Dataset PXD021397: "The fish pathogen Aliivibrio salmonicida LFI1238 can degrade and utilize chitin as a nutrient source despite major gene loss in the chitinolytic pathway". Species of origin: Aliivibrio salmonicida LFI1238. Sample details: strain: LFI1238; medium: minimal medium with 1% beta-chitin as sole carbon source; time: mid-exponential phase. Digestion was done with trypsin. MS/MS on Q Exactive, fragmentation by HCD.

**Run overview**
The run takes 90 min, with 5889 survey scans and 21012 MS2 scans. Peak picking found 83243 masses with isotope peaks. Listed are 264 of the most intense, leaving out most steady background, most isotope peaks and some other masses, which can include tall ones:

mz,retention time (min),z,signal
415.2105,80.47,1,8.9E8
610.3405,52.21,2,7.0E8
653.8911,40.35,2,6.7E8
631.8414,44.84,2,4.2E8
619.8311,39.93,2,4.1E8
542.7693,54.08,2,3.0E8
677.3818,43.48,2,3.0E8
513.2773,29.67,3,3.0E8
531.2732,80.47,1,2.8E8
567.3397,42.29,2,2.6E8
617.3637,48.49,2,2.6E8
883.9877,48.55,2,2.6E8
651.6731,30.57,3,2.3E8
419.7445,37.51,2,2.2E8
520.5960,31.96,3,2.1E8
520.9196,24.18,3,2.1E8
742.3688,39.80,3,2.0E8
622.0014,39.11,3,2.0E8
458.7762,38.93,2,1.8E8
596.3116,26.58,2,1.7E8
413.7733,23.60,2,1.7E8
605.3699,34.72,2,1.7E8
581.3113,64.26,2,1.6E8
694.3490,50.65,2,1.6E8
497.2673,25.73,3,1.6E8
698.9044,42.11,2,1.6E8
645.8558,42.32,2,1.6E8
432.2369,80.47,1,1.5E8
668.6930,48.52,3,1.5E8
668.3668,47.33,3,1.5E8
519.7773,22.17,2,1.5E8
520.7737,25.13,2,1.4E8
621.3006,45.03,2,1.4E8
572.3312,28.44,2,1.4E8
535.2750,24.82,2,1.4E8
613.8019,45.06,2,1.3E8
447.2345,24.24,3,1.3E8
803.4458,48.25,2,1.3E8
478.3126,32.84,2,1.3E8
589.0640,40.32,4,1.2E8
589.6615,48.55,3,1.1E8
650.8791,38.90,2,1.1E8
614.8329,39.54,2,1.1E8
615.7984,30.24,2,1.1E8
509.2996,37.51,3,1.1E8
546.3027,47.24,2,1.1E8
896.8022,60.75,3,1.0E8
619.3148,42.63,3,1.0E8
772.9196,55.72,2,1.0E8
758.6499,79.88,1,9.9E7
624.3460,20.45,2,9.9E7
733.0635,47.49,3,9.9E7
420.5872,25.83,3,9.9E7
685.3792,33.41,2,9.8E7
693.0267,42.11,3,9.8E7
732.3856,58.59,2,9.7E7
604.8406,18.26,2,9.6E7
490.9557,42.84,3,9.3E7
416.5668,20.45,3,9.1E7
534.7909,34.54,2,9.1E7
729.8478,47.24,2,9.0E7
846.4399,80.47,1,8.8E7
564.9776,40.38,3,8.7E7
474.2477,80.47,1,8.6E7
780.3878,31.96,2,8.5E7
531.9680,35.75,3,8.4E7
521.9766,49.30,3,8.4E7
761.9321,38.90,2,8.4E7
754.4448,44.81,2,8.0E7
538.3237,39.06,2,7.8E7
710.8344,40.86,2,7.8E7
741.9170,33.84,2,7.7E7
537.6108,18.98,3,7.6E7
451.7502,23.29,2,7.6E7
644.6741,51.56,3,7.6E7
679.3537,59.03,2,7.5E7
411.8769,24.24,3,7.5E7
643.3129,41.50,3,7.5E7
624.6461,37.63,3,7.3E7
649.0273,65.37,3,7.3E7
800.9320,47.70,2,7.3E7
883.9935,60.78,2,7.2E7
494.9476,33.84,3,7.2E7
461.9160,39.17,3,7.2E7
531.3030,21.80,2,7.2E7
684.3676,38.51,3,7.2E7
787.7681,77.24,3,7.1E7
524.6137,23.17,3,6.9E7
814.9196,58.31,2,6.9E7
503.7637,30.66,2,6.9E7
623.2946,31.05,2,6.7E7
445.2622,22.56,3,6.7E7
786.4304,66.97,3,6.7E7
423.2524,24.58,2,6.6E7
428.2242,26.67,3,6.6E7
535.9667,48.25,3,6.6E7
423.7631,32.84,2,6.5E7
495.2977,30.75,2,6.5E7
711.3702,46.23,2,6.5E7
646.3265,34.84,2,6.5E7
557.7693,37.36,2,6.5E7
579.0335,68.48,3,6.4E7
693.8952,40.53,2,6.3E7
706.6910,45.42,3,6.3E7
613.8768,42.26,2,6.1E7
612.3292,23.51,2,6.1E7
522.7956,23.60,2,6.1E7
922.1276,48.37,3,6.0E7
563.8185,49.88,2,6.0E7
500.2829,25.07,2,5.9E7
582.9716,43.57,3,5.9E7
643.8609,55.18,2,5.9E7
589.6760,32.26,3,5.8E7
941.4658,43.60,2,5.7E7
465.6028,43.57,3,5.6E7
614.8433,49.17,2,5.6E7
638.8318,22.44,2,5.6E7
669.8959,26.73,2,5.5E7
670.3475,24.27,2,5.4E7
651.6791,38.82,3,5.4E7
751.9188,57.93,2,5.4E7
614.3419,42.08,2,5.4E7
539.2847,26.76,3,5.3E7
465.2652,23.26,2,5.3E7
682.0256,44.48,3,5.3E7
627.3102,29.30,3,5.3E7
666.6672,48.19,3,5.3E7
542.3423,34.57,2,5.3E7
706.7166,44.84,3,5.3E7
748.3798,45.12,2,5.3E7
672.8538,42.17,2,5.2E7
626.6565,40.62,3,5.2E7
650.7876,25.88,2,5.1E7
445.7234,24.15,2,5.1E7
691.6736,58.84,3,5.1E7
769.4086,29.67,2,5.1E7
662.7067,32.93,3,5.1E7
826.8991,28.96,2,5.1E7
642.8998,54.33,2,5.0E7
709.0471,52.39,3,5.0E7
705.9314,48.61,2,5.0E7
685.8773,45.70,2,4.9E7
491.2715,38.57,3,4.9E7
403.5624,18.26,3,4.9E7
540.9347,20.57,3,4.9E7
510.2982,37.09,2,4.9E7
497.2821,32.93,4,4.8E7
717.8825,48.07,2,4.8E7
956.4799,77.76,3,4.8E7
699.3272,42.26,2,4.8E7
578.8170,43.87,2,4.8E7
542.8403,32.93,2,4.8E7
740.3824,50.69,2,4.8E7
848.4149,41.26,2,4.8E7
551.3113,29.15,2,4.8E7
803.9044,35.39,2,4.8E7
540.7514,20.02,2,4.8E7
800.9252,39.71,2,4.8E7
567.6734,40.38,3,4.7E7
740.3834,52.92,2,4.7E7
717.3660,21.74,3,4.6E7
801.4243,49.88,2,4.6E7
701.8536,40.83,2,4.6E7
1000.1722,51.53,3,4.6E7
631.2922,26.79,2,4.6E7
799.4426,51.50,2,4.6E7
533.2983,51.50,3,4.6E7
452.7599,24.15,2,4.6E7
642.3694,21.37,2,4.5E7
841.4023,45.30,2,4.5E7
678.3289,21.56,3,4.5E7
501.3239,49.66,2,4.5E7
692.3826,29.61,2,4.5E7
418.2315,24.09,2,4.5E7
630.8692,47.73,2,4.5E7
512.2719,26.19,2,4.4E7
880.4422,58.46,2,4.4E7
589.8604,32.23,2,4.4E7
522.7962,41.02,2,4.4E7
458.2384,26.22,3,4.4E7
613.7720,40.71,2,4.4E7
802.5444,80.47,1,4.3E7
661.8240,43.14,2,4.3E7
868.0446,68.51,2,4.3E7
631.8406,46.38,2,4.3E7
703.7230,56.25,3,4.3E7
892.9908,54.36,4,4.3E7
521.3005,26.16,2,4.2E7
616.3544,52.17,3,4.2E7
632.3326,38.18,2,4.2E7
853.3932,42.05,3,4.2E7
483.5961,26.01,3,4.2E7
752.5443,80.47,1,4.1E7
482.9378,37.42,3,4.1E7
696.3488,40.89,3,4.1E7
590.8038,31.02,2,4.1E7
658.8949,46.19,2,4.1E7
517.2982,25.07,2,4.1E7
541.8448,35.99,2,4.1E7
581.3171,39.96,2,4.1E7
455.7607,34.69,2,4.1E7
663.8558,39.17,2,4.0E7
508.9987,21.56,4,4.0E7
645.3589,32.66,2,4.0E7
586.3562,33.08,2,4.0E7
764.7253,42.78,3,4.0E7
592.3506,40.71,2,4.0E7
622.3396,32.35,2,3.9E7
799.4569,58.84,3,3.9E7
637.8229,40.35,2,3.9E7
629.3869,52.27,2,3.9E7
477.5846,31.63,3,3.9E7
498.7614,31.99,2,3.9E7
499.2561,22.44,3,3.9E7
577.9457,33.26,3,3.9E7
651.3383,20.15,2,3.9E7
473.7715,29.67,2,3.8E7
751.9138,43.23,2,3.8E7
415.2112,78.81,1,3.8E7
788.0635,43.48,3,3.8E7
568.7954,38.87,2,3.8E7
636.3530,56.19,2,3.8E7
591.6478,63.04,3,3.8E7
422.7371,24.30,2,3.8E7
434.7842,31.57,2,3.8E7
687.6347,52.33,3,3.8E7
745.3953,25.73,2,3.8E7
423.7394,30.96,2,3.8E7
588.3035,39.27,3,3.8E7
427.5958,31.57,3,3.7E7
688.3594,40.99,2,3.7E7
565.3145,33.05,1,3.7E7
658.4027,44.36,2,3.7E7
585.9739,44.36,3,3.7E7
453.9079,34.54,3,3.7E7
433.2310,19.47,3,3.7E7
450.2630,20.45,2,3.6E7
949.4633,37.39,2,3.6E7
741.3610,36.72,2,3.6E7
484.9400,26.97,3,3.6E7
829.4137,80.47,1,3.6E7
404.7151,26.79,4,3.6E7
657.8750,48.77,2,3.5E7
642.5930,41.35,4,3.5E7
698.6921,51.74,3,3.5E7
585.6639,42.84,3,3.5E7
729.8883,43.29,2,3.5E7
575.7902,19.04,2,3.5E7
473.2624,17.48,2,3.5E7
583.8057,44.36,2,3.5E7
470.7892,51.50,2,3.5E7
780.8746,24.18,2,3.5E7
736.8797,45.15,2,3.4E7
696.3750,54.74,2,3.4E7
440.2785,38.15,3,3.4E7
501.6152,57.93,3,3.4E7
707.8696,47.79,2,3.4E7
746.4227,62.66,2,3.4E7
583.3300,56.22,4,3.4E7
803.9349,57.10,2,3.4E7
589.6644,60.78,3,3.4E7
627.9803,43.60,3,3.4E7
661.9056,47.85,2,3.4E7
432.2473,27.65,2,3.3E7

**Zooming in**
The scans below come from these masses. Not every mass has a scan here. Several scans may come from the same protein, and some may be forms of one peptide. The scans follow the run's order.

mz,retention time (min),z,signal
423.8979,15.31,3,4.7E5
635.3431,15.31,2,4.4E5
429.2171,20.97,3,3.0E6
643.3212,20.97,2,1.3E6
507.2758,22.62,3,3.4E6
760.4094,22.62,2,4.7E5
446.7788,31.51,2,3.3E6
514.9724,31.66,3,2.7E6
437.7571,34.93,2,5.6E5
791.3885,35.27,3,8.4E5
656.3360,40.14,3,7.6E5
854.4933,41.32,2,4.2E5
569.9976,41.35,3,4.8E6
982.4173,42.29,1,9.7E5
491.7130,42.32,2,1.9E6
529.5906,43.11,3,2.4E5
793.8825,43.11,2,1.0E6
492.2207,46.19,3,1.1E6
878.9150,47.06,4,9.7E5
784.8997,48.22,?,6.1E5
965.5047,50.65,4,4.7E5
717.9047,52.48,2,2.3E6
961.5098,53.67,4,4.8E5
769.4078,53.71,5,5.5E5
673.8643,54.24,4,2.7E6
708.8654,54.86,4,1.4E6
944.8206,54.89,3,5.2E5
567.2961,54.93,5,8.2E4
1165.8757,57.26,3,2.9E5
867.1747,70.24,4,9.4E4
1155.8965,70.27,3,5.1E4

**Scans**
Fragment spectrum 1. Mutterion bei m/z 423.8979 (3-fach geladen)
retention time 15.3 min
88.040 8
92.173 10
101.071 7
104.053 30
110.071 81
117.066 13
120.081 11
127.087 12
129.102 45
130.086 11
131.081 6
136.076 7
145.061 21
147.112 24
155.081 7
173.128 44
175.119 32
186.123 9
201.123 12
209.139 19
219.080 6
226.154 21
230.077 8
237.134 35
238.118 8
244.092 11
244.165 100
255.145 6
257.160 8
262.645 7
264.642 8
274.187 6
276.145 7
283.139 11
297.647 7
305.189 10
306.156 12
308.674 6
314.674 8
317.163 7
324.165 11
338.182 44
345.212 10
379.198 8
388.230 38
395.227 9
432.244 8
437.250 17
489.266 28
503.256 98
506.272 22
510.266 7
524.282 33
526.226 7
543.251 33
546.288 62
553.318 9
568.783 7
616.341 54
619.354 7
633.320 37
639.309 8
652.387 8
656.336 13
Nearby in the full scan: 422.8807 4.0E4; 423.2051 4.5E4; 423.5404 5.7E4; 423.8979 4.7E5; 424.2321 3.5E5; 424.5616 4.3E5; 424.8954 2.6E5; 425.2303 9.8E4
Putative peptide: TVHVSLSGGSTPK (prob. 0.99)
Protein: 6-phosphogluconolactonase (pgl, B6ERV6)
Labelled peaks:
- H immonium, 110.07
- int. SG-CO, 117.07
- y1-H2O, 129.10
- y1-NH3, 130.09
- int. SG, 145.06
- y1, 147.11
- a2, 173.13
- b2, 201.12
- int. VH-CO, 209.14
- y2-H2O, 226.15
- int. VH, 237.13
- y2, 244.17
- b5^2, 262.65
- y6-H2O^2, 264.64
- int. HVS-H2O, 306.16
- y7^2, 317.16
- int. HVS, 324.17
- b3, 338.18
- y3, 345.21
- y4, 432.24
- b4, 437.25
- y5, 489.27
- b5-H2O, 506.27
- b5, 524.28
- y6, 546.29
- b6-H2O, 619.35
- y7, 633.32
Likely also present: NGKDQIIDNVR/3 at m/z 424.56, with y1 175.12, y2 274.19, y3 388.23, y4 503.26, b5 543.25, y5 616.34, b6 656.34

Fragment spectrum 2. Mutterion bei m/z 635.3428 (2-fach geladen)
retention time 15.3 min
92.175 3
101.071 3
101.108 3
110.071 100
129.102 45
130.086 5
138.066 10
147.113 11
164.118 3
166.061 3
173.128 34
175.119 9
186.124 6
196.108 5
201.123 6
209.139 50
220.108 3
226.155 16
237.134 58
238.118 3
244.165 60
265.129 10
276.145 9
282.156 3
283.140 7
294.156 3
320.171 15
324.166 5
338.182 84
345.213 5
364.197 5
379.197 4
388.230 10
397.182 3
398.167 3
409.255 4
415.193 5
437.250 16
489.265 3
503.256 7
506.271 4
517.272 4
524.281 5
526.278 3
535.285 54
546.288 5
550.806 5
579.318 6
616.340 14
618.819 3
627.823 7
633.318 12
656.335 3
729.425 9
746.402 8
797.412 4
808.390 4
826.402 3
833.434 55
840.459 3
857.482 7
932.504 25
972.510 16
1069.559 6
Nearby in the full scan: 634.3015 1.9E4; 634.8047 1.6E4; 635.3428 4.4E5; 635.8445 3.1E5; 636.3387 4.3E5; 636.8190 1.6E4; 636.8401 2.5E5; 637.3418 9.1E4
The same neutral mass as scan 1, in a different charge state and at about the same time. The peaks in common include scan 1's b4, b5, y1, y2, y3, y5, y6 and y7.
Putative peptide: TVHVSLSGGSTPK (prob. 0.99)
Protein: 6-phosphogluconolactonase (pgl, B6ERV6)
Labelled peaks:
- K immonium, 101.11
- H immonium, 110.07
- y1-H2O, 129.10
- y1-NH3, 130.09
- y1, 147.11
- a2, 173.13
- b2, 201.12
- int. VH-CO, 209.14
- y2-H2O, 226.16
- int. VH, 237.13
- y2, 244.17
- b3-H2O, 320.17
- int. HVS, 324.17
- b3, 338.18
- y3, 345.21
- a4, 409.26
- b4, 437.25
- y5, 489.27
- b5-H2O, 506.27
- b5, 524.28
- y11-H2O^2, 526.28
- y11^2, 535.29
- y6, 546.29
- y7, 633.32
- y8, 746.40
- y9, 833.43
- y10, 932.50
- y11, 1069.56
Likely also present: NGKDQIIDNVR/2 at m/z 636.34, with y1 175.12, y3 388.23, b4 415.19, y4 503.26, y5 616.34, b6 656.34, y6 729.43, y7 857.48, y8 972.51

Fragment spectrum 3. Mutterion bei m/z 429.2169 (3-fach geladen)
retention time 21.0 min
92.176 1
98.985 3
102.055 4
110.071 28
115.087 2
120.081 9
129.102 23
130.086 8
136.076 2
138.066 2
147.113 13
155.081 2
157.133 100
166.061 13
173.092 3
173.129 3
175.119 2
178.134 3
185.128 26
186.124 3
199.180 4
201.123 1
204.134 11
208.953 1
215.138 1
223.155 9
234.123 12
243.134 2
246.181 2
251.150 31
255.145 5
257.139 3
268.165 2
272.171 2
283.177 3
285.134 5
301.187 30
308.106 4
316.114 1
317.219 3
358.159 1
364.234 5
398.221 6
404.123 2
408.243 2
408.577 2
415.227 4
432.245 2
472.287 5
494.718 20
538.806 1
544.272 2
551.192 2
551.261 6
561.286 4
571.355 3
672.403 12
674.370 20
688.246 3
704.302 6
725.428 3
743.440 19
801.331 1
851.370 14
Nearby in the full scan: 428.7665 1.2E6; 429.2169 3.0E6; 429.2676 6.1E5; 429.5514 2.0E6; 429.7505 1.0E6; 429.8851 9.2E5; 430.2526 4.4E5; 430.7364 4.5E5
Putative peptide: ALLHFC(+57.02)ENPGK (prob. 0.99)
Protein: Aerobic respiration control protein ArcA (arcA, B6EKZ0)
Labelled peaks:
- E immonium, 102.06
- H immonium, 110.07
- F immonium, 120.08
- y1-H2O, 129.10
- y1-NH3, 130.09
- y1, 147.11
- int. PG, 155.08
- a2, 157.13
- b2, 185.13
- y2-H2O, 186.12
- y2, 204.13
- int. LH-CO, 223.16
- int. LH, 251.15
- int. HF-CO, 257.14
- y3-H2O, 283.18
- int. HF, 285.13
- y3, 301.19
- int. FC(+57.02), 308.11
- int. LLH, 364.23
- int. LHF, 398.22
- int. C(+57.02)EN, 404.12
- y4, 415.23
- y8^2, 494.72
- y5, 544.27
- int. FC(+57.02)EN, 551.19
- y9^2, 551.26
- y6, 704.30
- y7, 851.37
Likely also present: AILEDAVK/2 at m/z 429.75, with y2 246.18, y3 317.22, y4 432.25, y5 561.29, y6 674.37

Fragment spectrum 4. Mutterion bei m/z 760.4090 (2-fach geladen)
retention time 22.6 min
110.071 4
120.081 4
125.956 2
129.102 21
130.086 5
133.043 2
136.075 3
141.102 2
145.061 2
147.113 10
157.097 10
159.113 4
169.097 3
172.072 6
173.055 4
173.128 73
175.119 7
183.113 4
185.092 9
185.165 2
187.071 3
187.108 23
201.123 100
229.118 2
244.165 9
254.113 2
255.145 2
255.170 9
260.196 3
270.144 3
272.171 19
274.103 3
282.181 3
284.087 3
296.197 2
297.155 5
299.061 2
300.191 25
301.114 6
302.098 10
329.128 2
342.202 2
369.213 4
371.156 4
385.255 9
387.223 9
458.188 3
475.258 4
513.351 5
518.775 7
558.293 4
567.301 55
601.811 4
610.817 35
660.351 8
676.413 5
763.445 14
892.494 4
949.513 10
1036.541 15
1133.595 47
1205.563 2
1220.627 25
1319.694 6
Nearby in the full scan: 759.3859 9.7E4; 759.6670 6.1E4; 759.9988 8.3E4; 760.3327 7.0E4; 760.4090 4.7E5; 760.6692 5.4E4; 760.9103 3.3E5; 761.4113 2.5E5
Putative peptide: SLVSPSGESYKLPR (prob. 0.99)
Protein: Aerobic respiration control protein ArcA (arcA, B6EKZ0)
Labelled peaks:
- Y immonium, 136.08
- int. SG, 145.06
- int. SP-CO, 157.10
- int. VS-CO, 159.11
- int. VS-H2O, 169.10
- a2, 173.13
- y1, 175.12
- b2-H2O, 183.11
- int. SP, 185.09
- int. GE, 187.07
- int. VS, 187.11
- b2, 201.12
- y2-NH3, 255.15
- y2, 272.17
- int. SGE, 274.10
- b3-H2O, 282.18
- b3, 300.19
- b4-H2O, 369.21
- int. PSGE, 371.16
- y3, 385.26
- b4, 387.22
- int. PSGES, 458.19
- y8^2, 475.26
- y4, 513.35
- y9^2, 518.78
- y10-H2O^2, 558.29
- y10^2, 567.30
- y11-H2O^2, 601.81
- y11^2, 610.82
- y12^2, 660.35
- y5, 676.41
- y6, 763.45
- y7, 892.49
- y8, 949.51
- y9, 1036.54
- y10, 1133.60
- y11, 1220.63
- y12, 1319.69

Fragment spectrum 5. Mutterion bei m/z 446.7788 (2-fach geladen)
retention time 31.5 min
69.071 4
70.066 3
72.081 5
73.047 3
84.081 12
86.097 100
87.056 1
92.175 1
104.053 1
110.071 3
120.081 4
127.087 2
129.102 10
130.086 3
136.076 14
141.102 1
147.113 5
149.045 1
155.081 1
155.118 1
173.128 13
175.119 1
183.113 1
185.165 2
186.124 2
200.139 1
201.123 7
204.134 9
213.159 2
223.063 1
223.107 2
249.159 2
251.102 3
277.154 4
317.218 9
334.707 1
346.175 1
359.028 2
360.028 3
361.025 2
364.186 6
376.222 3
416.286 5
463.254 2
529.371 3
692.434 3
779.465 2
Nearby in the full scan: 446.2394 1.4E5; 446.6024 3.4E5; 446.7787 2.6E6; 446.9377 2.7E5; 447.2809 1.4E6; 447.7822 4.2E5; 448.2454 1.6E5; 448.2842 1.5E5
Putative peptide: ISYLVLGK (prob. 0.99)
Protein: 6-phosphogluconolactonase (pgl, B6ERV6)
Labelled peaks:
- V immonium, 72.08
- K-NH3 immonium, 84.08
- L/I immonium, 86.10
- y1-H2O, 129.10
- y1-NH3, 130.09
- Y immonium, 136.08
- y1, 147.11
- a2, 173.13
- b2-H2O, 183.11
- int. LV-CO, 185.17
- y2-H2O, 186.12
- b2, 201.12
- y2, 204.13
- int. LV, 213.16
- int. SY-CO, 223.11
- int. YL-CO, 249.16
- int. SY, 251.10
- int. YL, 277.15
- y3, 317.22
- b3-H2O, 346.18
- b3, 364.19
- int. YLV, 376.22
- y4, 416.29
- int. SYLV, 463.25
- y5, 529.37
- y6, 692.43
- y7, 779.47

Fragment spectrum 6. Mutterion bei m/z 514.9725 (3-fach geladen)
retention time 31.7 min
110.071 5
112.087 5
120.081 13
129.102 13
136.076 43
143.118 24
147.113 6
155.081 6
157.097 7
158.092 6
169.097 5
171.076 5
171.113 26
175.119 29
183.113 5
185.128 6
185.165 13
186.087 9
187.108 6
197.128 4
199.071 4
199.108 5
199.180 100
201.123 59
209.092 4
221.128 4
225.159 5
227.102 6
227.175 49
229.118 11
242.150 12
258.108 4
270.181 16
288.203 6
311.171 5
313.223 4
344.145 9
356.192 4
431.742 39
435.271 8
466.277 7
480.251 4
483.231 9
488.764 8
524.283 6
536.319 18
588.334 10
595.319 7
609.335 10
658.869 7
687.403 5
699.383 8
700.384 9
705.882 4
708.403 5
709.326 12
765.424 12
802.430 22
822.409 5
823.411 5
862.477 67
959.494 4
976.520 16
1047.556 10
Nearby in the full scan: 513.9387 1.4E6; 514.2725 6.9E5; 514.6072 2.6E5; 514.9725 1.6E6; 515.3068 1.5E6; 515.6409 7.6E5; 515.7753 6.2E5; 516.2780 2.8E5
Putative peptide: LLVGLANPGLEYKR (prob. 0.99)
Protein: Peptidyl-tRNA hydrolase (pth, B6EHH0)
Labelled peaks:
- R-NH3 immonium, 112.09
- int. VG-CO, 129.10
- Y immonium, 136.08
- int. GL-CO, 143.12
- int. PG, 155.08
- int. VG, 157.10
- y1-NH3, 158.09
- int. GL, 171.11
- y1, 175.12
- int. LA, 185.13
- int. AN, 186.09
- a2, 199.18
- b2, 227.18
- int. GLA, 242.15
- int. LVG, 270.18
- int. GLAN, 356.19
- y7^2, 431.74
- y3, 466.28
- y8-NH3^2, 480.25
- y8^2, 488.76
- y9^2, 524.28
- y4, 595.32
- y11^2, 609.34
- y12^2, 658.87
- y5, 708.40
- y6, 765.42
- y7, 862.48
- y8-NH3, 959.49
- y8, 976.52
- y9, 1047.56

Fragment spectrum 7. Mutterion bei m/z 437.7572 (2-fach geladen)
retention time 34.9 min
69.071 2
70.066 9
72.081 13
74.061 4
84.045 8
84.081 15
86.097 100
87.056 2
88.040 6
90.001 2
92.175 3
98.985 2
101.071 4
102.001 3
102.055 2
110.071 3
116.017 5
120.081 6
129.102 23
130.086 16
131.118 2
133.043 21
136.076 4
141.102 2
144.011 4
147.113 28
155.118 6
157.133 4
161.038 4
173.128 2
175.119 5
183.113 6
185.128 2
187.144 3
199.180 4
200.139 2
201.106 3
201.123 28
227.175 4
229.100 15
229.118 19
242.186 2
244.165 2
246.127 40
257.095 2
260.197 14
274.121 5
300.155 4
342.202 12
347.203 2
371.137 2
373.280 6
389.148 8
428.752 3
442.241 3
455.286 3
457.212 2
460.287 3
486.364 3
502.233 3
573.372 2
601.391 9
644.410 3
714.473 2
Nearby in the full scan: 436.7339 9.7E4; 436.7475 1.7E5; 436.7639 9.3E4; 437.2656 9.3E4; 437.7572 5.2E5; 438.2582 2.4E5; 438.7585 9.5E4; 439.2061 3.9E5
Putative peptide: C(+57.02)LDILLK (prob. 0.99)
Protein: Peptidyl-tRNA hydrolase (pth, B6EHH0)
Labelled peaks:
- K-NH3 immonium, 84.08
- L/I immonium, 86.10
- D immonium, 88.04
- y1-H2O, 129.10
- y1-NH3, 130.09
- a1, 133.04
- y1, 147.11
- int. IL-CO, 199.18
- int. LD-CO, 201.12
- int. IL, 227.18
- int. LD, 229.12
- y2-H2O, 242.19
- a2, 246.13
- y2, 260.20
- b2, 274.12
- int. LDI, 342.20
- b3-H2O, 371.14
- y3, 373.28
- b3, 389.15
- p-H2O^2, 428.75
- int. LDIL, 455.29
- y4, 486.36
- b4, 502.23
- y5, 601.39
- y6, 714.47

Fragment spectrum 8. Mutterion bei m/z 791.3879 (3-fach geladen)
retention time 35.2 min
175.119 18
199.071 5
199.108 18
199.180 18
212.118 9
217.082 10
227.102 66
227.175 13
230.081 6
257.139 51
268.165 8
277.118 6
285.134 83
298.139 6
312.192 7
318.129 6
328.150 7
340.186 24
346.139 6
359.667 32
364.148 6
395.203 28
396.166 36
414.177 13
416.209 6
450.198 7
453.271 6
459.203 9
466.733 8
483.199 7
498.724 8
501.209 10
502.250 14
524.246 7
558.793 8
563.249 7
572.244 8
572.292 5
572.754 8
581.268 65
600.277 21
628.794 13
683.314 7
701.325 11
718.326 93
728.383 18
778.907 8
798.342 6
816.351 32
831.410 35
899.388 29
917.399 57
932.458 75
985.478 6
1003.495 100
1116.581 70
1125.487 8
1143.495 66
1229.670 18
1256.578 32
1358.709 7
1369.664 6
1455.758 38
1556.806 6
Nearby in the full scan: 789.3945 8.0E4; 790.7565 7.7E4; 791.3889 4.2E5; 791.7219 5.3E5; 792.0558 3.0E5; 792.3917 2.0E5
Putative peptide: HFESVTDTPEIIATIHGEGYR (prob. 0.99)
Protein: Aerobic respiration control protein ArcA (arcA, B6EKZ0)
Labelled peaks:
- y1, 175.12
- int. ES-H2O, 199.07
- int. TP, 199.11
- int. II-CO, 199.18
- int. ES, 217.08
- int. PE, 227.10
- int. II, 227.18
- a2, 257.14
- int. FE, 277.12
- b2, 285.13
- int. TDT, 318.13
- int. TPE, 328.15
- int. PEI, 340.19
- int. FES-H2O, 346.14
- y6^2, 359.67
- int. FES, 364.15
- y3, 395.20
- b3-H2O, 396.17
- b3, 414.18
- y7^2, 416.21
- b8-H2O^2, 450.20
- int. PEII, 453.27
- b8^2, 459.20
- y8^2, 466.73
- b4-H2O, 483.20
- b9-H2O^2, 498.72
- b4, 501.21
- y9^2, 502.25
- y4, 524.25
- y10^2, 558.79
- y5, 581.27
- b5, 600.28
- b11^2, 628.79
- b6-H2O, 683.31
- b6, 701.33
- y6, 718.33
- y13^2, 728.38
- y14^2, 778.91
- b7-H2O, 798.34
- b7, 816.35
- y7, 831.41
- b8-H2O, 899.39
- b8, 917.40
- y8, 932.46
- y9-H2O, 985.48
- y9, 1003.50
- y10, 1116.58
- b10-H2O, 1125.49
- b10, 1143.50
- y11, 1229.67
- b11, 1256.58
- y12, 1358.71
- b12, 1369.66
- y13, 1455.76
- y14, 1556.81

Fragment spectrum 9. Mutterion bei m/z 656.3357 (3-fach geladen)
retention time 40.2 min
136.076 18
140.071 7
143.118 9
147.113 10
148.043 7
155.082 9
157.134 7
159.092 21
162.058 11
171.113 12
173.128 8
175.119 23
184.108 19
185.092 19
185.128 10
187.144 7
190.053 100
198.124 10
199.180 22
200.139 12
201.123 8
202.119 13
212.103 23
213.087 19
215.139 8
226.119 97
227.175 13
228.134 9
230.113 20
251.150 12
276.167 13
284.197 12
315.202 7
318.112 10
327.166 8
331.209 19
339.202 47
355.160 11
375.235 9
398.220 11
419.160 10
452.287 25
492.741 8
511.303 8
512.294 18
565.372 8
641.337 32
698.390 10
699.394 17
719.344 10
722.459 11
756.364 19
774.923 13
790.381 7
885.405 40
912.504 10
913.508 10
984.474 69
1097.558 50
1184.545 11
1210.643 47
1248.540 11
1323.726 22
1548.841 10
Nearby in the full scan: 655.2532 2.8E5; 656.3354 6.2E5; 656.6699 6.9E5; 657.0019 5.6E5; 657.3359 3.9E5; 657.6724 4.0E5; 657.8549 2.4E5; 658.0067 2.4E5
Putative peptide: (+42.01)-M(+15.99)QTPQILIVEDEHVTR (prob. 0.99)
Protein: Aerobic respiration control protein ArcA (arcA, B6EKZ0)
Labelled peaks:
- a1, 162.06
- int. VT-CO, 173.13
- y1, 175.12
- b1, 190.05
- int. PQ-CO, 198.12
- int. IL-CO, 199.18
- int. VT, 201.12
- int. QT-CO, 202.12
- int. QT-H2O, 212.10
- int. PQ, 226.12
- int. IL, 227.18
- int. QT, 230.11
- y2, 276.17
- b2, 318.11
- int. QTP, 327.17
- int. PQI, 339.20
- b3-CH4SO, 355.16
- y3, 375.24
- b3, 419.16
- int. PQIL, 452.29
- y8^2, 492.74
- y4, 512.29
- int. PQILI, 565.37
- y5, 641.34
- y6, 756.36
- y13^2, 774.92
- y7, 885.41
- y8, 984.47
- y9, 1097.56
- y10, 1210.64
- y11, 1323.73
- y13, 1548.84

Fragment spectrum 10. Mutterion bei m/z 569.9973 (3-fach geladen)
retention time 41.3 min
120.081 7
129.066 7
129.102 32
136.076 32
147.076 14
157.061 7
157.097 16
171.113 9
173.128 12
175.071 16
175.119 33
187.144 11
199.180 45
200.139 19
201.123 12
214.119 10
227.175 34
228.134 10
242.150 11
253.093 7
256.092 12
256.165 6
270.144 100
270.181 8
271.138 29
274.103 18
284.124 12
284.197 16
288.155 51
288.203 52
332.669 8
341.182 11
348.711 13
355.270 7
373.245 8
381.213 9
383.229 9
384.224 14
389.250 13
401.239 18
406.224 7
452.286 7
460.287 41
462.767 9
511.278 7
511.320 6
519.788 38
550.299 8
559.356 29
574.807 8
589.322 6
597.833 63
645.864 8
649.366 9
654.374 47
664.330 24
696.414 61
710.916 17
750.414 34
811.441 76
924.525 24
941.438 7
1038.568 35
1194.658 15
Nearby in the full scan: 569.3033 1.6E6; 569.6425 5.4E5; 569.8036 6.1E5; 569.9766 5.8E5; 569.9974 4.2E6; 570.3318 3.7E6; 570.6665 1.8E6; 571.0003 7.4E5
Putative peptide: SSILLGVNIDHVATLR (prob. 0.99)
Protein: Pyridoxine 5'-phosphate synthase (pdxJ, B6EKM6)
Labelled peaks:
- int. GV-CO, 129.10
- a2, 147.08
- b2-H2O, 157.06
- int. GV, 157.10
- int. LG, 171.11
- int. SI-CO, 173.13
- b2, 175.07
- y1, 175.12
- int. IL-CO, 199.18
- int. NI-CO, 200.14
- int. SI, 201.12
- int. VN, 214.12
- int. IL, 227.18
- int. NI, 228.13
- int. DH, 253.09
- b3-H2O, 270.14
- int. LGV, 270.18
- int. GVN, 271.14
- int. LLG, 284.20
- b3, 288.16
- y2, 288.20
- y6^2, 348.71
- a4, 373.25
- b4-H2O, 383.23
- int. LGVN, 384.22
- y3, 389.25
- b4, 401.24
- y7^2, 406.22
- y4, 460.29
- y8^2, 462.77
- y9-NH3^2, 511.28
- y9^2, 519.79
- y5, 559.36
- y11-NH3^2, 589.32
- y11^2, 597.83
- y12-NH3^2, 645.86
- y12^2, 654.37
- y6, 696.41
- y13^2, 710.92
- y7, 811.44
- y8, 924.53
- y9, 1038.57
- y11, 1194.66
Likely also present: AAIGVVLAAGGYPADYAK/3 at m/z 569.64, with b3 256.17, y3 381.21, b6 511.32, y6 664.33, y9 941.44

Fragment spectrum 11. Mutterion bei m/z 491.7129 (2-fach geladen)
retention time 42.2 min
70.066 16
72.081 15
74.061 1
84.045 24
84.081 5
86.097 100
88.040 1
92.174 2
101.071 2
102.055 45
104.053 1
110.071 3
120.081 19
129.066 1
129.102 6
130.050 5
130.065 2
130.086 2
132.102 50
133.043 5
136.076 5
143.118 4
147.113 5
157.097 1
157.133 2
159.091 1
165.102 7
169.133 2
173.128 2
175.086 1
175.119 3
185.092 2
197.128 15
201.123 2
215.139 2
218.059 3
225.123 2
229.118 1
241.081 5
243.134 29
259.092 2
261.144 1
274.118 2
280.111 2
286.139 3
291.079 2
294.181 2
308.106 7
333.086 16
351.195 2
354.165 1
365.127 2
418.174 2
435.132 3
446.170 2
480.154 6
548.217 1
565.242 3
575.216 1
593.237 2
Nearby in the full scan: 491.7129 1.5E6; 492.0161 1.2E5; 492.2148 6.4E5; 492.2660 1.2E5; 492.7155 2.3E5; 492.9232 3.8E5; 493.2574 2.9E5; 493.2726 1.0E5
Putative peptide: FC(+57.02)GDLEEL (prob. 0.99)
Protein: Aerobic respiration control protein ArcA (arcA, B6EKZ0)
Labelled peaks:
- E-H2O immonium, 84.05
- L/I immonium, 86.10
- D immonium, 88.04
- E immonium, 102.06
- F immonium, 120.08
- y1, 132.10
- C(cam) immonium, 133.04
- int. DL-CO, 201.12
- int. C(+57.02)G, 218.06
- int. DL, 229.12
- int. EE-H2O, 241.08
- y2-H2O, 243.13
- int. EE, 259.09
- y2, 261.14
- a2, 280.11
- int. GDL, 286.14
- b2, 308.11
- int. C(+57.02)GD, 333.09
- b3, 365.13
- int. C(+57.02)GDL, 446.17
- b4, 480.15
- a5, 565.24
- b5, 593.24

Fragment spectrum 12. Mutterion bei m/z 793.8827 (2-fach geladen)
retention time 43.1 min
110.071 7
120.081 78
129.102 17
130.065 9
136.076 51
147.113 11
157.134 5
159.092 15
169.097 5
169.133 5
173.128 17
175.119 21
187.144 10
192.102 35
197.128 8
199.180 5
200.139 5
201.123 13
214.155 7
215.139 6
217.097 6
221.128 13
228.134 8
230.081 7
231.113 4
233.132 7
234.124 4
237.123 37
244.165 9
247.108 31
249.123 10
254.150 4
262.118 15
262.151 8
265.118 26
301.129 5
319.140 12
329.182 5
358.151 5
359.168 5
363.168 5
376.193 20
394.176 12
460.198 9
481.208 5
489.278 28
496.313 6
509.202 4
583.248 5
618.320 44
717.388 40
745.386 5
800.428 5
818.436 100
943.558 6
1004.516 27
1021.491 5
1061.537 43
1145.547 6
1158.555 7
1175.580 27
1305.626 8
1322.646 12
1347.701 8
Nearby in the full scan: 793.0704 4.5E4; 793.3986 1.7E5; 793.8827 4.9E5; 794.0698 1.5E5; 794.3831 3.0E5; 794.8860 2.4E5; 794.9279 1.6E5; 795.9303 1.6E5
Putative peptide: YTFNGWTVEINSR (prob. 0.99)
Protein: Aerobic respiration control protein ArcA (arcA, B6EKZ0)
Labelled peaks:
- F immonium, 120.08
- Y immonium, 136.08
- W immonium, 159.09
- int. TV-CO, 173.13
- y1, 175.12
- int. IN-CO, 200.14
- int. TV, 201.12
- int. TF-CO, 221.13
- int. IN, 228.13
- int. TF-H2O, 231.11
- int. FN-CO, 234.12
- a2, 237.12
- b2-H2O, 247.11
- int. TF, 249.12
- int. FN, 262.12
- y2, 262.15
- b2, 265.12
- int. FNG, 319.14
- int. NGW, 358.15
- y3-NH3, 359.17
- int. TFN, 363.17
- y3, 376.19
- b3-H2O, 394.18
- y4, 489.28
- b4-NH3, 509.20
- b5, 583.25
- y5, 618.32
- y6, 717.39
- y7-H2O, 800.43
- y7, 818.44
- y8, 1004.52
- y9, 1061.54
- y10-NH3, 1158.56
- y10, 1175.58
- y11-NH3, 1305.63
- y11, 1322.65

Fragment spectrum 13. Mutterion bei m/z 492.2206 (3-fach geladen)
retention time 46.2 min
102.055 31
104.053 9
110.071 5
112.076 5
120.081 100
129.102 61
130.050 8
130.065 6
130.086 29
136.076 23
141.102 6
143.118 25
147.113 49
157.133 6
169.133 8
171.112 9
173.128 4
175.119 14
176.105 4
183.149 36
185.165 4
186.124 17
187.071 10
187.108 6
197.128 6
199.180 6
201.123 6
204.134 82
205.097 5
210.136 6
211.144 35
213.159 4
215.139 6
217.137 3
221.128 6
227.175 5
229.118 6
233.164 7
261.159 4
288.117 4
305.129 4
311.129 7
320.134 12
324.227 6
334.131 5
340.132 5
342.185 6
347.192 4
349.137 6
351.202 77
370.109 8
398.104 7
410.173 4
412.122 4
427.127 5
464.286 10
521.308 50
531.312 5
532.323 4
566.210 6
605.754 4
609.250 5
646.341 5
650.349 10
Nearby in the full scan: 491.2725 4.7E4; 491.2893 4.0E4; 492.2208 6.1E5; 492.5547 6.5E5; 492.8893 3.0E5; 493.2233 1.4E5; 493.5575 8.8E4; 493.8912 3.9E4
Putative peptide: not identified

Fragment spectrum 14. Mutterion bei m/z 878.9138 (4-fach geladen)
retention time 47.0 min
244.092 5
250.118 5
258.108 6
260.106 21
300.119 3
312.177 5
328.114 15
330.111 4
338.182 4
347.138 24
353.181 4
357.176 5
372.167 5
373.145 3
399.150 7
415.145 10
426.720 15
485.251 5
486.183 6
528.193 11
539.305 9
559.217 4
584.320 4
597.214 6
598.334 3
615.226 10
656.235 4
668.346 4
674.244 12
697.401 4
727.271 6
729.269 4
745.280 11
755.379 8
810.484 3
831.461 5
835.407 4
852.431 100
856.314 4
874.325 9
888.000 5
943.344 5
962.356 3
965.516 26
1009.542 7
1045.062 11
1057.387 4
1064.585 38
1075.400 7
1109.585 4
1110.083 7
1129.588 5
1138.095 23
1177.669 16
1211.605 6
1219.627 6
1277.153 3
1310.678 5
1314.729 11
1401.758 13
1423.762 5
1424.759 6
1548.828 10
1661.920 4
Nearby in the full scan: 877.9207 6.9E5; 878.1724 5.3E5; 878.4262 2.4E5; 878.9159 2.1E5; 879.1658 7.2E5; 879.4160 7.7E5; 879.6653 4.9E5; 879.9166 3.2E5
Putative peptide: C(+57.02)VSPDDAESNYGEANELLFSHIVIPSENIHR (prob. 0.99)
Protein: 6-phosphogluconolactonase (pgl, B6ERV6)
Labelled peaks:
- int. NE, 244.09
- int. GEA, 258.11
- b2, 260.11
- int. SPD, 300.12
- y2, 312.18
- int. PDD, 328.11
- int. SHI, 338.18
- b3, 347.14
- int. NEL, 357.18
- int. FSH, 372.17
- int. PDDA, 399.15
- int. SPDD, 415.15
- y7^2, 426.72
- int. LFSH, 485.25
- int. PDDAE, 528.19
- y4, 539.31
- b5, 559.22
- int. PDDAES, 615.23
- b6-H2O, 656.24
- y5, 668.35
- b6, 674.24
- b7-H2O, 727.27
- b7, 745.28
- y6, 755.38
- y14^2, 831.46
- y7-NH3, 835.41
- y7, 852.43
- b8-H2O, 856.31
- b8, 874.33
- y15^2, 888.00
- b9-H2O, 943.34
- y8, 965.52
- y17^2, 1009.54
- y18^2, 1045.06
- b10-H2O, 1057.39
- y9, 1064.59
- b10, 1075.40
- y19^2, 1109.59
- y19^2 M+1, 1110.08
- y20-NH3^2, 1129.59
- y20^2, 1138.10
- y10, 1177.67
- y21^2, 1219.63
- y11, 1314.73
- y12, 1401.76
- y13, 1548.83
- y14, 1661.92

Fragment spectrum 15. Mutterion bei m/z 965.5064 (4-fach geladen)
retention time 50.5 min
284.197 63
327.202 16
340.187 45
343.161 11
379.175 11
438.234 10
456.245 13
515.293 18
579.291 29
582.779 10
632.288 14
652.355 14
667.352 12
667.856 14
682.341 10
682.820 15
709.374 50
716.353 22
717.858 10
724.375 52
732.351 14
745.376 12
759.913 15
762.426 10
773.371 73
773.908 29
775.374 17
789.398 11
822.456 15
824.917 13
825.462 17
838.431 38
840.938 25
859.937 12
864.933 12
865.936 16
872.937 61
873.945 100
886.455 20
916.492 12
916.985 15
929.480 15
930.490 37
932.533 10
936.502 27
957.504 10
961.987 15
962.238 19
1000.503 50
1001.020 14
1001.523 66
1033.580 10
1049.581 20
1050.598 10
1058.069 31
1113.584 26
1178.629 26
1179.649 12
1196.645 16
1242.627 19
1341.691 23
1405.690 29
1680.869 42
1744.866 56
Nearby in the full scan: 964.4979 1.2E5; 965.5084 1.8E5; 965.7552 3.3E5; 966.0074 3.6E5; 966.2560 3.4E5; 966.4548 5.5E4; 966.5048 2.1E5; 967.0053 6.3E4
Putative peptide: GLIVNAGHGLTYHNVEAIAALPEIYELNIGHSIM(+15.99)GR (prob. 0.99)
Protein: Pyridoxine 5'-phosphate synthase (pdxJ, B6EKM6)
Labelled peaks:
- b3, 284.20
- int. IVN, 327.20
- int. LPE, 340.19
- int. NVE, 343.16
- y3, 379.18
- y5-CH4SO, 515.29
- y5, 579.29
- int. PEIYE, 632.29
- y6-CH4SO, 652.36
- b13^2, 667.35
- b13^2 M+1, 667.86
- y7-CH4SO, 709.37
- y6, 716.35
- b14^2, 724.38
- int. PEIYEL, 745.38
- b8, 762.43
- y7, 773.37
- b15^2, 773.91
- y8-CH4SO, 822.46
- b16^2, 838.43
- y15-CH4SO^2, 840.94
- y15^2, 872.94
- b17^2, 873.95
- y8, 886.46
- y16^2, 929.48
- b18^2, 930.49
- b10, 932.53
- y9-CH4SO, 936.50
- b19-NH3^2, 957.50
- y9, 1000.50
- b20^2, 1001.52
- b11, 1033.58
- y10-CH4SO, 1049.58
- b21^2, 1058.07
- y10, 1113.58
- b12-H2O, 1178.63
- b12, 1196.65
- y11, 1242.63
- y12-CH4SO, 1341.69
- y12, 1405.69
- y15-CH4SO, 1680.87
- y15, 1744.87

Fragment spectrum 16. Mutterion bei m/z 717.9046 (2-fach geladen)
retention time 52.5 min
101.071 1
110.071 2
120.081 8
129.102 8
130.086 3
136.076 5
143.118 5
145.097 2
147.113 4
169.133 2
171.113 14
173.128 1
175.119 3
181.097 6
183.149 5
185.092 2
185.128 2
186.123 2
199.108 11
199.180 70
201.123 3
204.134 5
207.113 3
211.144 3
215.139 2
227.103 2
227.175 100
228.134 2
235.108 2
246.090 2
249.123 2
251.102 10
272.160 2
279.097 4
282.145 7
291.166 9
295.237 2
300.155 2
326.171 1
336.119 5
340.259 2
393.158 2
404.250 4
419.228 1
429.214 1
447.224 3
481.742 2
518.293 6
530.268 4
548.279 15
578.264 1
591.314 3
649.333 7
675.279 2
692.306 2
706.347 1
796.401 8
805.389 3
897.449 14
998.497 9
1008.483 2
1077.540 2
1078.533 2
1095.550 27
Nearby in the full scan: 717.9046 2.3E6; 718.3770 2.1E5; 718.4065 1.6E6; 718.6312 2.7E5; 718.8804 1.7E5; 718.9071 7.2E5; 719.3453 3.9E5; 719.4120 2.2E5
Putative peptide: LLIPTTFMNLSGK (prob. 0.99)
Protein: Peptidyl-tRNA hydrolase (pth, B6EHH0)
Labelled peaks:
- F immonium, 120.08
- y1-H2O, 129.10
- y1-NH3, 130.09
- y1, 147.11
- int. PT-CO, 171.11
- int. LS-CO, 173.13
- int. PT-H2O, 181.10
- int. IP-CO, 183.15
- y2-H2O, 186.12
- int. PT, 199.11
- a2, 199.18
- int. LS, 201.12
- y2, 204.13
- int. IP, 211.14
- b2, 227.18
- int. NL, 228.13
- int. MN, 246.09
- int. TF, 249.12
- int. PTT-H2O, 282.15
- y3, 291.17
- int. PTT, 300.16
- b3, 340.26
- int. FMN, 393.16
- y4, 404.25
- int. PTTF, 447.22
- y5, 518.29
- y10^2, 548.28
- int. PTTFM, 578.26
- y6, 649.33
- int. PTTFMN, 692.31
- y7, 796.40
- y8, 897.45
- y9, 998.50
- y10-H2O, 1077.54
- y10-NH3, 1078.53
- y10, 1095.55

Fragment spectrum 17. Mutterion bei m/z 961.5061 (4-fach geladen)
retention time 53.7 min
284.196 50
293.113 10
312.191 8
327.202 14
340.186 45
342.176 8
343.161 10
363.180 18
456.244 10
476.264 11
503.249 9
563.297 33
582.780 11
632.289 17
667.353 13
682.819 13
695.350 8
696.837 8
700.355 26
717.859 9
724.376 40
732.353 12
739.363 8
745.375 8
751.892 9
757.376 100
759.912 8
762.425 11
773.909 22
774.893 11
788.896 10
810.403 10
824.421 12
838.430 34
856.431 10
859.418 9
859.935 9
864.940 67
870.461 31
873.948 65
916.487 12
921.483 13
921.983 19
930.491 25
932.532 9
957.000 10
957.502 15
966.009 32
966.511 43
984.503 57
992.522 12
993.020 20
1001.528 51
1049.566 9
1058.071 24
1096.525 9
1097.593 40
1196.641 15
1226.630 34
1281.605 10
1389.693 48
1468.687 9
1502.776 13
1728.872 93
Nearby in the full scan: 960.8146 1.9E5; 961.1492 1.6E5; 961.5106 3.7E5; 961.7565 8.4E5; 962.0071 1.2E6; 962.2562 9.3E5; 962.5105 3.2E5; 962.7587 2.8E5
Against scan 15, this peptide measures about 16.00 Da lighter. Shared peaks include that scan's b13^2, b14^2, b15^2, b16^2, b17^2, b18^2, b20^2 and b21^2. Shifted by that mass: that scan's y3 to 363.18, y5 to 563.30, y6 to 700.36, y7 to 757.38, y8 to 870.46.
Putative peptide: GLIVNAGHGLTYHNVEAIAALPEIYELNIGHSIMGR (prob. 0.99)
Protein: Pyridoxine 5'-phosphate synthase (pdxJ, B6EKM6)
Labelled peaks:
- b3, 284.20
- int. YE, 293.11
- int. IVN, 327.20
- int. LPE, 340.19
- int. VNAG, 342.18
- int. NVE, 343.16
- y3, 363.18
- y4, 476.26
- int. PEIY, 503.25
- y5, 563.30
- int. PEIYE, 632.29
- b13^2, 667.35
- y12^2, 695.35
- y6, 700.36
- b14^2, 724.38
- y7-H2O, 739.36
- int. PEIYEL, 745.38
- y13^2, 751.89
- y7, 757.38
- b8, 762.43
- b15^2, 773.91
- b16^2, 838.43
- y15-NH3^2, 856.43
- y15^2, 864.94
- y8, 870.46
- b17^2, 873.95
- y16^2, 921.48
- b18-NH3^2, 921.98
- b18^2, 930.49
- b10, 932.53
- y17^2, 957.00
- b19-NH3^2, 957.50
- b19^2, 966.01
- b19^2 M+1, 966.51
- y9, 984.50
- y18^2, 992.52
- b20-NH3^2, 993.02
- b20^2, 1001.53
- b21-NH3^2, 1049.57
- b21^2, 1058.07
- y10, 1097.59
- b12, 1196.64
- y11, 1226.63
- y12, 1389.69
- y13, 1502.78
- y15, 1728.87

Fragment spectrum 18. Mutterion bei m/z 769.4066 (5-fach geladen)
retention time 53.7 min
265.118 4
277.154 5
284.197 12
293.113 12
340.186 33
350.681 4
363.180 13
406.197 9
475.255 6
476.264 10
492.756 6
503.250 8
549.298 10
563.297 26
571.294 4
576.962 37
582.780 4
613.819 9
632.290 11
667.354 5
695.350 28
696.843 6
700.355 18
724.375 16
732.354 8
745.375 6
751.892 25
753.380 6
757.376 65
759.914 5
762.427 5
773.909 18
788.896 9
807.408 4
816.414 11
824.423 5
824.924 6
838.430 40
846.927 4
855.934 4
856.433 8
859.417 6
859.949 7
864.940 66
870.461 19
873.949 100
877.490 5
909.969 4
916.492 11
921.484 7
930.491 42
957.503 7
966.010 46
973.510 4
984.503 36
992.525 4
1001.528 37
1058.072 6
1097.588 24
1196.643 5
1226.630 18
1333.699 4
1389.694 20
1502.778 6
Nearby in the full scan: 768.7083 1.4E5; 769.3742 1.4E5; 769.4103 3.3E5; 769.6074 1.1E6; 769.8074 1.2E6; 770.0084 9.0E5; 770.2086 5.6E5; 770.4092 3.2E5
The same neutral mass as scan 17, in a different charge state and at about the same time. Recurring here: scan 17's y11, y12, y12^2, y13, y13^2, y15^2, y16^2 and y18^2.
Putative peptide: GLIVNAGHGLTYHNVEAIAALPEIYELNIGHSIMGR (prob. 0.99)
Protein: Pyridoxine 5'-phosphate synthase (pdxJ, B6EKM6)
Labelled peaks:
- int. TY, 265.12
- int. IY, 277.15
- b3, 284.20
- int. YE, 293.11
- int. LPE, 340.19
- y6^2, 350.68
- y3, 363.18
- int. EIY, 406.20
- y4, 476.26
- y9^2, 492.76
- int. PEIY, 503.25
- y10^2, 549.30
- y5, 563.30
- y15^3, 576.96
- y11^2, 613.82
- int. PEIYE, 632.29
- b13^2, 667.35
- y12^2, 695.35
- y6, 700.36
- b14^2, 724.38
- int. PEIYEL, 745.38
- y13^2, 751.89
- y7, 757.38
- b8, 762.43
- b15^2, 773.91
- y14-H2O^2, 807.41
- y14^2, 816.41
- b16^2, 838.43
- y15-H2O^2, 855.93
- y15-NH3^2, 856.43
- y15^2, 864.94
- y8, 870.46
- b17^2, 873.95
- y16^2, 921.48
- b18^2, 930.49
- b19-NH3^2, 957.50
- b19^2, 966.01
- y9, 984.50
- y18^2, 992.53
- b20^2, 1001.53
- b21^2, 1058.07
- y10, 1097.59
- b12, 1196.64
- y11, 1226.63
- b13, 1333.70
- y12, 1389.69
- y13, 1502.78

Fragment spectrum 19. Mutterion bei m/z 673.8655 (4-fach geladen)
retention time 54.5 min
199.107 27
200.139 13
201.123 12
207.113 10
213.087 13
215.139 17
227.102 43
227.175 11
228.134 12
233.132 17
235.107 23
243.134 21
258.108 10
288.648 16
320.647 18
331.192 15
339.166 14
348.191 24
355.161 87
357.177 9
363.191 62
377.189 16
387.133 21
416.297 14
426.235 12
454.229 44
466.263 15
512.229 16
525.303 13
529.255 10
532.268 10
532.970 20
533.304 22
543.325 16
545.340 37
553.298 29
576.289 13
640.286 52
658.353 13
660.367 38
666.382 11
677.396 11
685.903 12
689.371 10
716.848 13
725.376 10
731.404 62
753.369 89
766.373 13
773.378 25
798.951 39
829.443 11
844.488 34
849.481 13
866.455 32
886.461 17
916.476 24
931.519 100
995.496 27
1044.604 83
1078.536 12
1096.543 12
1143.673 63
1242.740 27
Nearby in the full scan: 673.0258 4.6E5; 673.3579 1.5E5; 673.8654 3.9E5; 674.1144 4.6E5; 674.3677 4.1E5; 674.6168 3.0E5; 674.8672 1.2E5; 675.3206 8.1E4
Putative peptide: M(+15.99)INHQILETPEQVVISLADELKR (prob. 0.99)
Protein: 6-phosphogluconolactonase (pgl, B6ERV6)
Labelled peaks:
- int. TP, 199.11
- y3-NH3^2, 200.14
- int. IS, 201.12
- int. LE-CO, 215.14
- int. PE, 227.10
- int. IL, 227.18
- int. IN, 228.13
- a2, 233.13
- int. LE, 243.13
- int. EQ, 258.11
- b5^2, 320.65
- int. EQV-H2O, 339.17
- int. PEQ, 355.16
- int. EQV, 357.18
- b6^2, 377.19
- y3, 416.30
- int. PEQV, 454.23
- y8^2, 466.26
- b4, 512.23
- y14^3, 532.97
- y14^3 M+1, 533.30
- y4, 545.34
- int. PEQVV, 553.30
- b5-CH4SO, 576.29
- b5, 640.29
- y5, 660.37
- int. PEQVVI, 666.38
- y12-NH3^2, 677.40
- y12^2, 685.90
- b6-CH4SO, 689.37
- b12-H2O^2, 716.85
- a6, 725.38
- y6, 731.40
- b6, 753.37
- y14^2, 798.95
- y7, 844.49
- y15^2, 849.48
- b7, 866.46
- y8, 931.52
- b8, 995.50
- y9, 1044.60
- b9-H2O, 1078.54
- b9, 1096.54
- y10, 1143.67
- y11, 1242.74

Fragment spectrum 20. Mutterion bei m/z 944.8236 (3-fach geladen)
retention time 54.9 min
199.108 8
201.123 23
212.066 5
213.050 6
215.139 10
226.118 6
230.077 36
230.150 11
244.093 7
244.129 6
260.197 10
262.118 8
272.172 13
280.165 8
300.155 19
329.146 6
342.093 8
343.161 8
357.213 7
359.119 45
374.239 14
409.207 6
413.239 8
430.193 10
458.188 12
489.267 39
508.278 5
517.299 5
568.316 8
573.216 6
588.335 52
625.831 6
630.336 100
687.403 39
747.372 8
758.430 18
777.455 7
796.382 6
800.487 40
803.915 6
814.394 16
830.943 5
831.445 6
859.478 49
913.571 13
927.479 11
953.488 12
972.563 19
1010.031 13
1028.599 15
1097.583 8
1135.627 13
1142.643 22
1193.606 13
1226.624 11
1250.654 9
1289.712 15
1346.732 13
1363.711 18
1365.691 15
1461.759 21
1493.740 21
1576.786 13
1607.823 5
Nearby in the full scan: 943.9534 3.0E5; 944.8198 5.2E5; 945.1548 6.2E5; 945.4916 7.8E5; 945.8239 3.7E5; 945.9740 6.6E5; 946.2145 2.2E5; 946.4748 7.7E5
Putative peptide: DNEVDKILGLEIGADDYITKPFNPR (prob. 0.99)
Protein: Aerobic respiration control protein ArcA (arcA, B6EKZ0)
Labelled peaks:
- b2-H2O, 212.07
- b2-NH3, 213.05
- int. IT, 215.14
- b2, 230.08
- int. TK, 230.15
- int. NE, 244.09
- int. DK, 244.13
- int. FN, 262.12
- y2, 272.17
- int. GLE, 300.16
- b3-NH3, 342.09
- int. NEV, 343.16
- int. DKI, 357.21
- b3, 359.12
- int. LGLE, 413.24
- a4, 430.19
- b4, 458.19
- y9^2, 568.32
- b5, 573.22
- y10^2, 625.83
- y5, 630.34
- y13^2, 747.37
- y6, 758.43
- b7-H2O, 796.38
- y14^2, 803.92
- b7, 814.39
- y7, 859.48
- b8, 927.48
- y17^2, 953.49
- y8, 972.56
- y18^2, 1010.03
- b10, 1097.58
- y9, 1135.63
- b11, 1226.62
- y10, 1250.65
- y11, 1365.69
- y13, 1493.74

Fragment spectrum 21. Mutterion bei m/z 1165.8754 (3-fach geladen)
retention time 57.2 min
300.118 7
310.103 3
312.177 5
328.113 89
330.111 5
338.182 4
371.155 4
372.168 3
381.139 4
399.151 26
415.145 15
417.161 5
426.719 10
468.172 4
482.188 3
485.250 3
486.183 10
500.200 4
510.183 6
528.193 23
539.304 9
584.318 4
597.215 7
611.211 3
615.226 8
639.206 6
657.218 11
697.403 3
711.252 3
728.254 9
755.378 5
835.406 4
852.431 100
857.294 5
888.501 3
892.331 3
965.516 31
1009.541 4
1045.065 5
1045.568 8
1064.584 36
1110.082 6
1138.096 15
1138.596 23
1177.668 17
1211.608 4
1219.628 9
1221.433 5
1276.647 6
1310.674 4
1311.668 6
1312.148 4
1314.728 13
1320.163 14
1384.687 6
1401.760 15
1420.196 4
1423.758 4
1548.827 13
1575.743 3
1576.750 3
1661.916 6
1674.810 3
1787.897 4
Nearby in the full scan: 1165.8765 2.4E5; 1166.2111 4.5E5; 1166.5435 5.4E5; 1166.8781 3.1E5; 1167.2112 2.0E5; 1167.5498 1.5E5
Compared with scan 14, this peptide measures about 17.02 Da lighter. Recurring here: scan 14's y11, y12, y13, y14, y17^2, y18^2, y20^2 and y21^2. Moved by the same mass: that scan's b3 to 330.11, b6 to 657.22, b7 to 728.25, b8 to 857.29.
Putative peptide: C(+39.99)VSPDDAESNYGEANELLFSHIVIPSENIHR (prob. 0.70)
Protein: 6-phosphogluconolactonase (pgl, B6ERV6), if the peptide is right
Labelled peaks:
- int. SPD, 300.12
- y2, 312.18
- int. PDD, 328.11
- b3, 330.11
- int. SHI, 338.18
- int. FSH, 372.17
- int. PDDA, 399.15
- int. SPDD, 415.15
- y7^2, 426.72
- int. LFSH, 485.25
- int. PDDAE, 528.19
- y4, 539.30
- int. PDDAES, 615.23
- b6-H2O, 639.21
- b6, 657.22
- b7, 728.25
- y6, 755.38
- y7-NH3, 835.41
- y7, 852.43
- b8, 857.29
- y8, 965.52
- y17^2, 1009.54
- y18^2, 1045.07
- y18^2 M+1, 1045.57
- y9, 1064.58
- y20^2, 1138.10
- y20^2 M+1, 1138.60
- y10, 1177.67
- y21^2, 1219.63
- b11, 1221.43
- y22^2, 1276.65
- y11, 1314.73
- y23^2, 1320.16
- y24^2, 1384.69
- y12, 1401.76
- y25^2, 1420.20
- y13, 1548.83
- y14, 1661.92

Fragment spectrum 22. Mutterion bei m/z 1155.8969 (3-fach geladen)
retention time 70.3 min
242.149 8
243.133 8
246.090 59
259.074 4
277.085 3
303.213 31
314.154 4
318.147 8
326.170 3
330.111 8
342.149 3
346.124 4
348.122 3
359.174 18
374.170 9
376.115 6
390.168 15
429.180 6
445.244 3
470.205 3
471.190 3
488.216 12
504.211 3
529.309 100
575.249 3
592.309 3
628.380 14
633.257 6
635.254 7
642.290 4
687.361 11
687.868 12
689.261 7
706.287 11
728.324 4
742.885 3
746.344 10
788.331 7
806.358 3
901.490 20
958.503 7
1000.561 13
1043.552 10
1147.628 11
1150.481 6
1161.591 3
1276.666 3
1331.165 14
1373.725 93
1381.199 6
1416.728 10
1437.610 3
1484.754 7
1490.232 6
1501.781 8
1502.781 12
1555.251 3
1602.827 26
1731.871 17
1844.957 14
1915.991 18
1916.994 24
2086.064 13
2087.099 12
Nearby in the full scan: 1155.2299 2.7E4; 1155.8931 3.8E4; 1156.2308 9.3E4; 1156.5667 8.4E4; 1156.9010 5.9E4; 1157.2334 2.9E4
Putative peptide: MNLEM(+15.99)AVTDEMVGIALETQPEFVC(+57.02)LVPEKR (prob. 0.99)
Protein: Pyridoxine 5'-phosphate synthase (pdxJ, B6EKM6)
Labelled peaks:
- int. GIA, 242.15
- int. LE, 243.13
- b2, 246.09
- int. EM(+15.99)-H2O, 259.07
- int. EM(+15.99), 277.09
- y2, 303.21
- int. M(+15.99)AV, 318.15
- int. VPE, 326.17
- int. EM(+15.99)A-H2O, 330.11
- b3-NH3, 342.15
- int. TDE, 346.12
- int. EM(+15.99)A, 348.12
- b3, 359.17
- int. PEF, 374.17
- int. DEM, 376.12
- int. LEM(+15.99), 390.17
- b4-H2O, 470.21
- b4-NH3, 471.19
- b4, 488.22
- int. NLEM(+15.99), 504.21
- y4, 529.31
- y5, 628.38
- b5, 635.25
- b6-CH4SO, 642.29
- y11^2, 687.36
- y11^2 M+1, 687.87
- b6-NH3, 689.26
- b6, 706.29
- y12-NH3^2, 742.89
- b7-NH3, 788.33
- y7, 901.49
- y16^2, 958.50
- y8, 1000.56
- y18^2, 1043.55
- y9, 1147.63
- b10, 1150.48
- y10, 1276.67
- y23^2, 1331.17
- y11, 1373.73
- b13, 1437.61
- y12-NH3, 1484.75
- y12, 1501.78
- y12 M+1, 1502.78
- y13, 1602.83
- y14, 1731.87
- y15, 1844.96
- y16, 1915.99
- y16 M+1, 1916.99

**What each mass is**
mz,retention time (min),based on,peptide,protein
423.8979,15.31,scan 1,TVHVSLSGGSTPK,pgl
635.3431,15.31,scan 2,TVHVSLSGGSTPK,pgl
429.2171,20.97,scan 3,ALLHFC(+57.02)ENPGK,arcA
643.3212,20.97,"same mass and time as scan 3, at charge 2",ALLHFC(+57.02)ENPGK,arcA
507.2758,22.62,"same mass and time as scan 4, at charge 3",SLVSPSGESYKLPR,arcA
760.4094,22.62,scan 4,SLVSPSGESYKLPR,arcA
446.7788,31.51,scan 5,ISYLVLGK,pgl
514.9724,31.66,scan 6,LLVGLANPGLEYKR,pth
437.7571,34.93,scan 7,C(+57.02)LDILLK,pth
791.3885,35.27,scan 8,HFESVTDTPEIIATIHGEGYR,arcA
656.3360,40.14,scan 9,(+42.01)-M(+15.99)QTPQILIVEDEHVTR,arcA
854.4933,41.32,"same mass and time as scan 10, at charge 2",SSILLGVNIDHVATLR,pdxJ
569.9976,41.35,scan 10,SSILLGVNIDHVATLR,pdxJ
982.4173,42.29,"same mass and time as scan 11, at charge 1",FC(+57.02)GDLEEL,arcA
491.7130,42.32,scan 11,FC(+57.02)GDLEEL,arcA
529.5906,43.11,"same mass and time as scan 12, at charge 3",YTFNGWTVEINSR,arcA
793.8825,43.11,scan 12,YTFNGWTVEINSR,arcA
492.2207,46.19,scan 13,unlabelled,-
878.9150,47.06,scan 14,C(+57.02)VSPDDAESNYGEANELLFSHIVIPSENIHR,pgl
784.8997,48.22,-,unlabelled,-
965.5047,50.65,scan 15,GLIVNAGHGLTYHNVEAIAALPEIYELNIGHSIM(+15.99)GR,pdxJ
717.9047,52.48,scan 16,LLIPTTFMNLSGK,pth
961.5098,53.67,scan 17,GLIVNAGHGLTYHNVEAIAALPEIYELNIGHSIMGR,pdxJ
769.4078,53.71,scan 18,GLIVNAGHGLTYHNVEAIAALPEIYELNIGHSIMGR,pdxJ
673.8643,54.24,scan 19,M(+15.99)INHQILETPEQVVISLADELKR,pgl
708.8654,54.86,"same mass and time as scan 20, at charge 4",DNEVDKILGLEIGADDYITKPFNPR,arcA
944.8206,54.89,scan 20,DNEVDKILGLEIGADDYITKPFNPR,arcA
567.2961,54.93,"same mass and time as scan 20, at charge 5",DNEVDKILGLEIGADDYITKPFNPR,arcA
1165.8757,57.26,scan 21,C(+39.99)VSPDDAESNYGEANELLFSHIVIPSENIHR (uncertain),"pgl, if the peptide is right"
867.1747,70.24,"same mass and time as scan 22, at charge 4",MNLEM(+15.99)AVTDEMVGIALETQPEFVC(+57.02)LVPEKR,pdxJ
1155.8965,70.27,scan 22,MNLEM(+15.99)AVTDEMVGIALETQPEFVC(+57.02)LVPEKR,pdxJ

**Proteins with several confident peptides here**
- Scans 1, 2, 5, 14 and 19: 4 peptides of 6-phosphogluconolactonase (pgl, B6ERV6). These scans cover residues 1-23, 30-42, 71-101 and 187-194 of its 240 residues. Scan 21 may belong here too.
- Scans 3, 4, 8, 9, 11, 12 and 20: 7 peptides of Aerobic respiration control protein ArcA (arcA, B6EKZ0). These scans cover residues 1-16, 84-108, 137-163, 168-178 and 211-239 of its 239 residues.
- Scans 6, 7 and 16: 3 peptides of Peptidyl-tRNA hydrolase (pth, B6EHH0). These scans cover residues 7-20, 63-75 and 174-180 of its 196 residues.
- Scans 10, 15, 17, 18 and 22: 3 peptides of Pyridoxine 5'-phosphate synthase (pdxJ, B6EKM6). These scans cover residues 2-17, 69-98 and 186-221 of its 243 residues.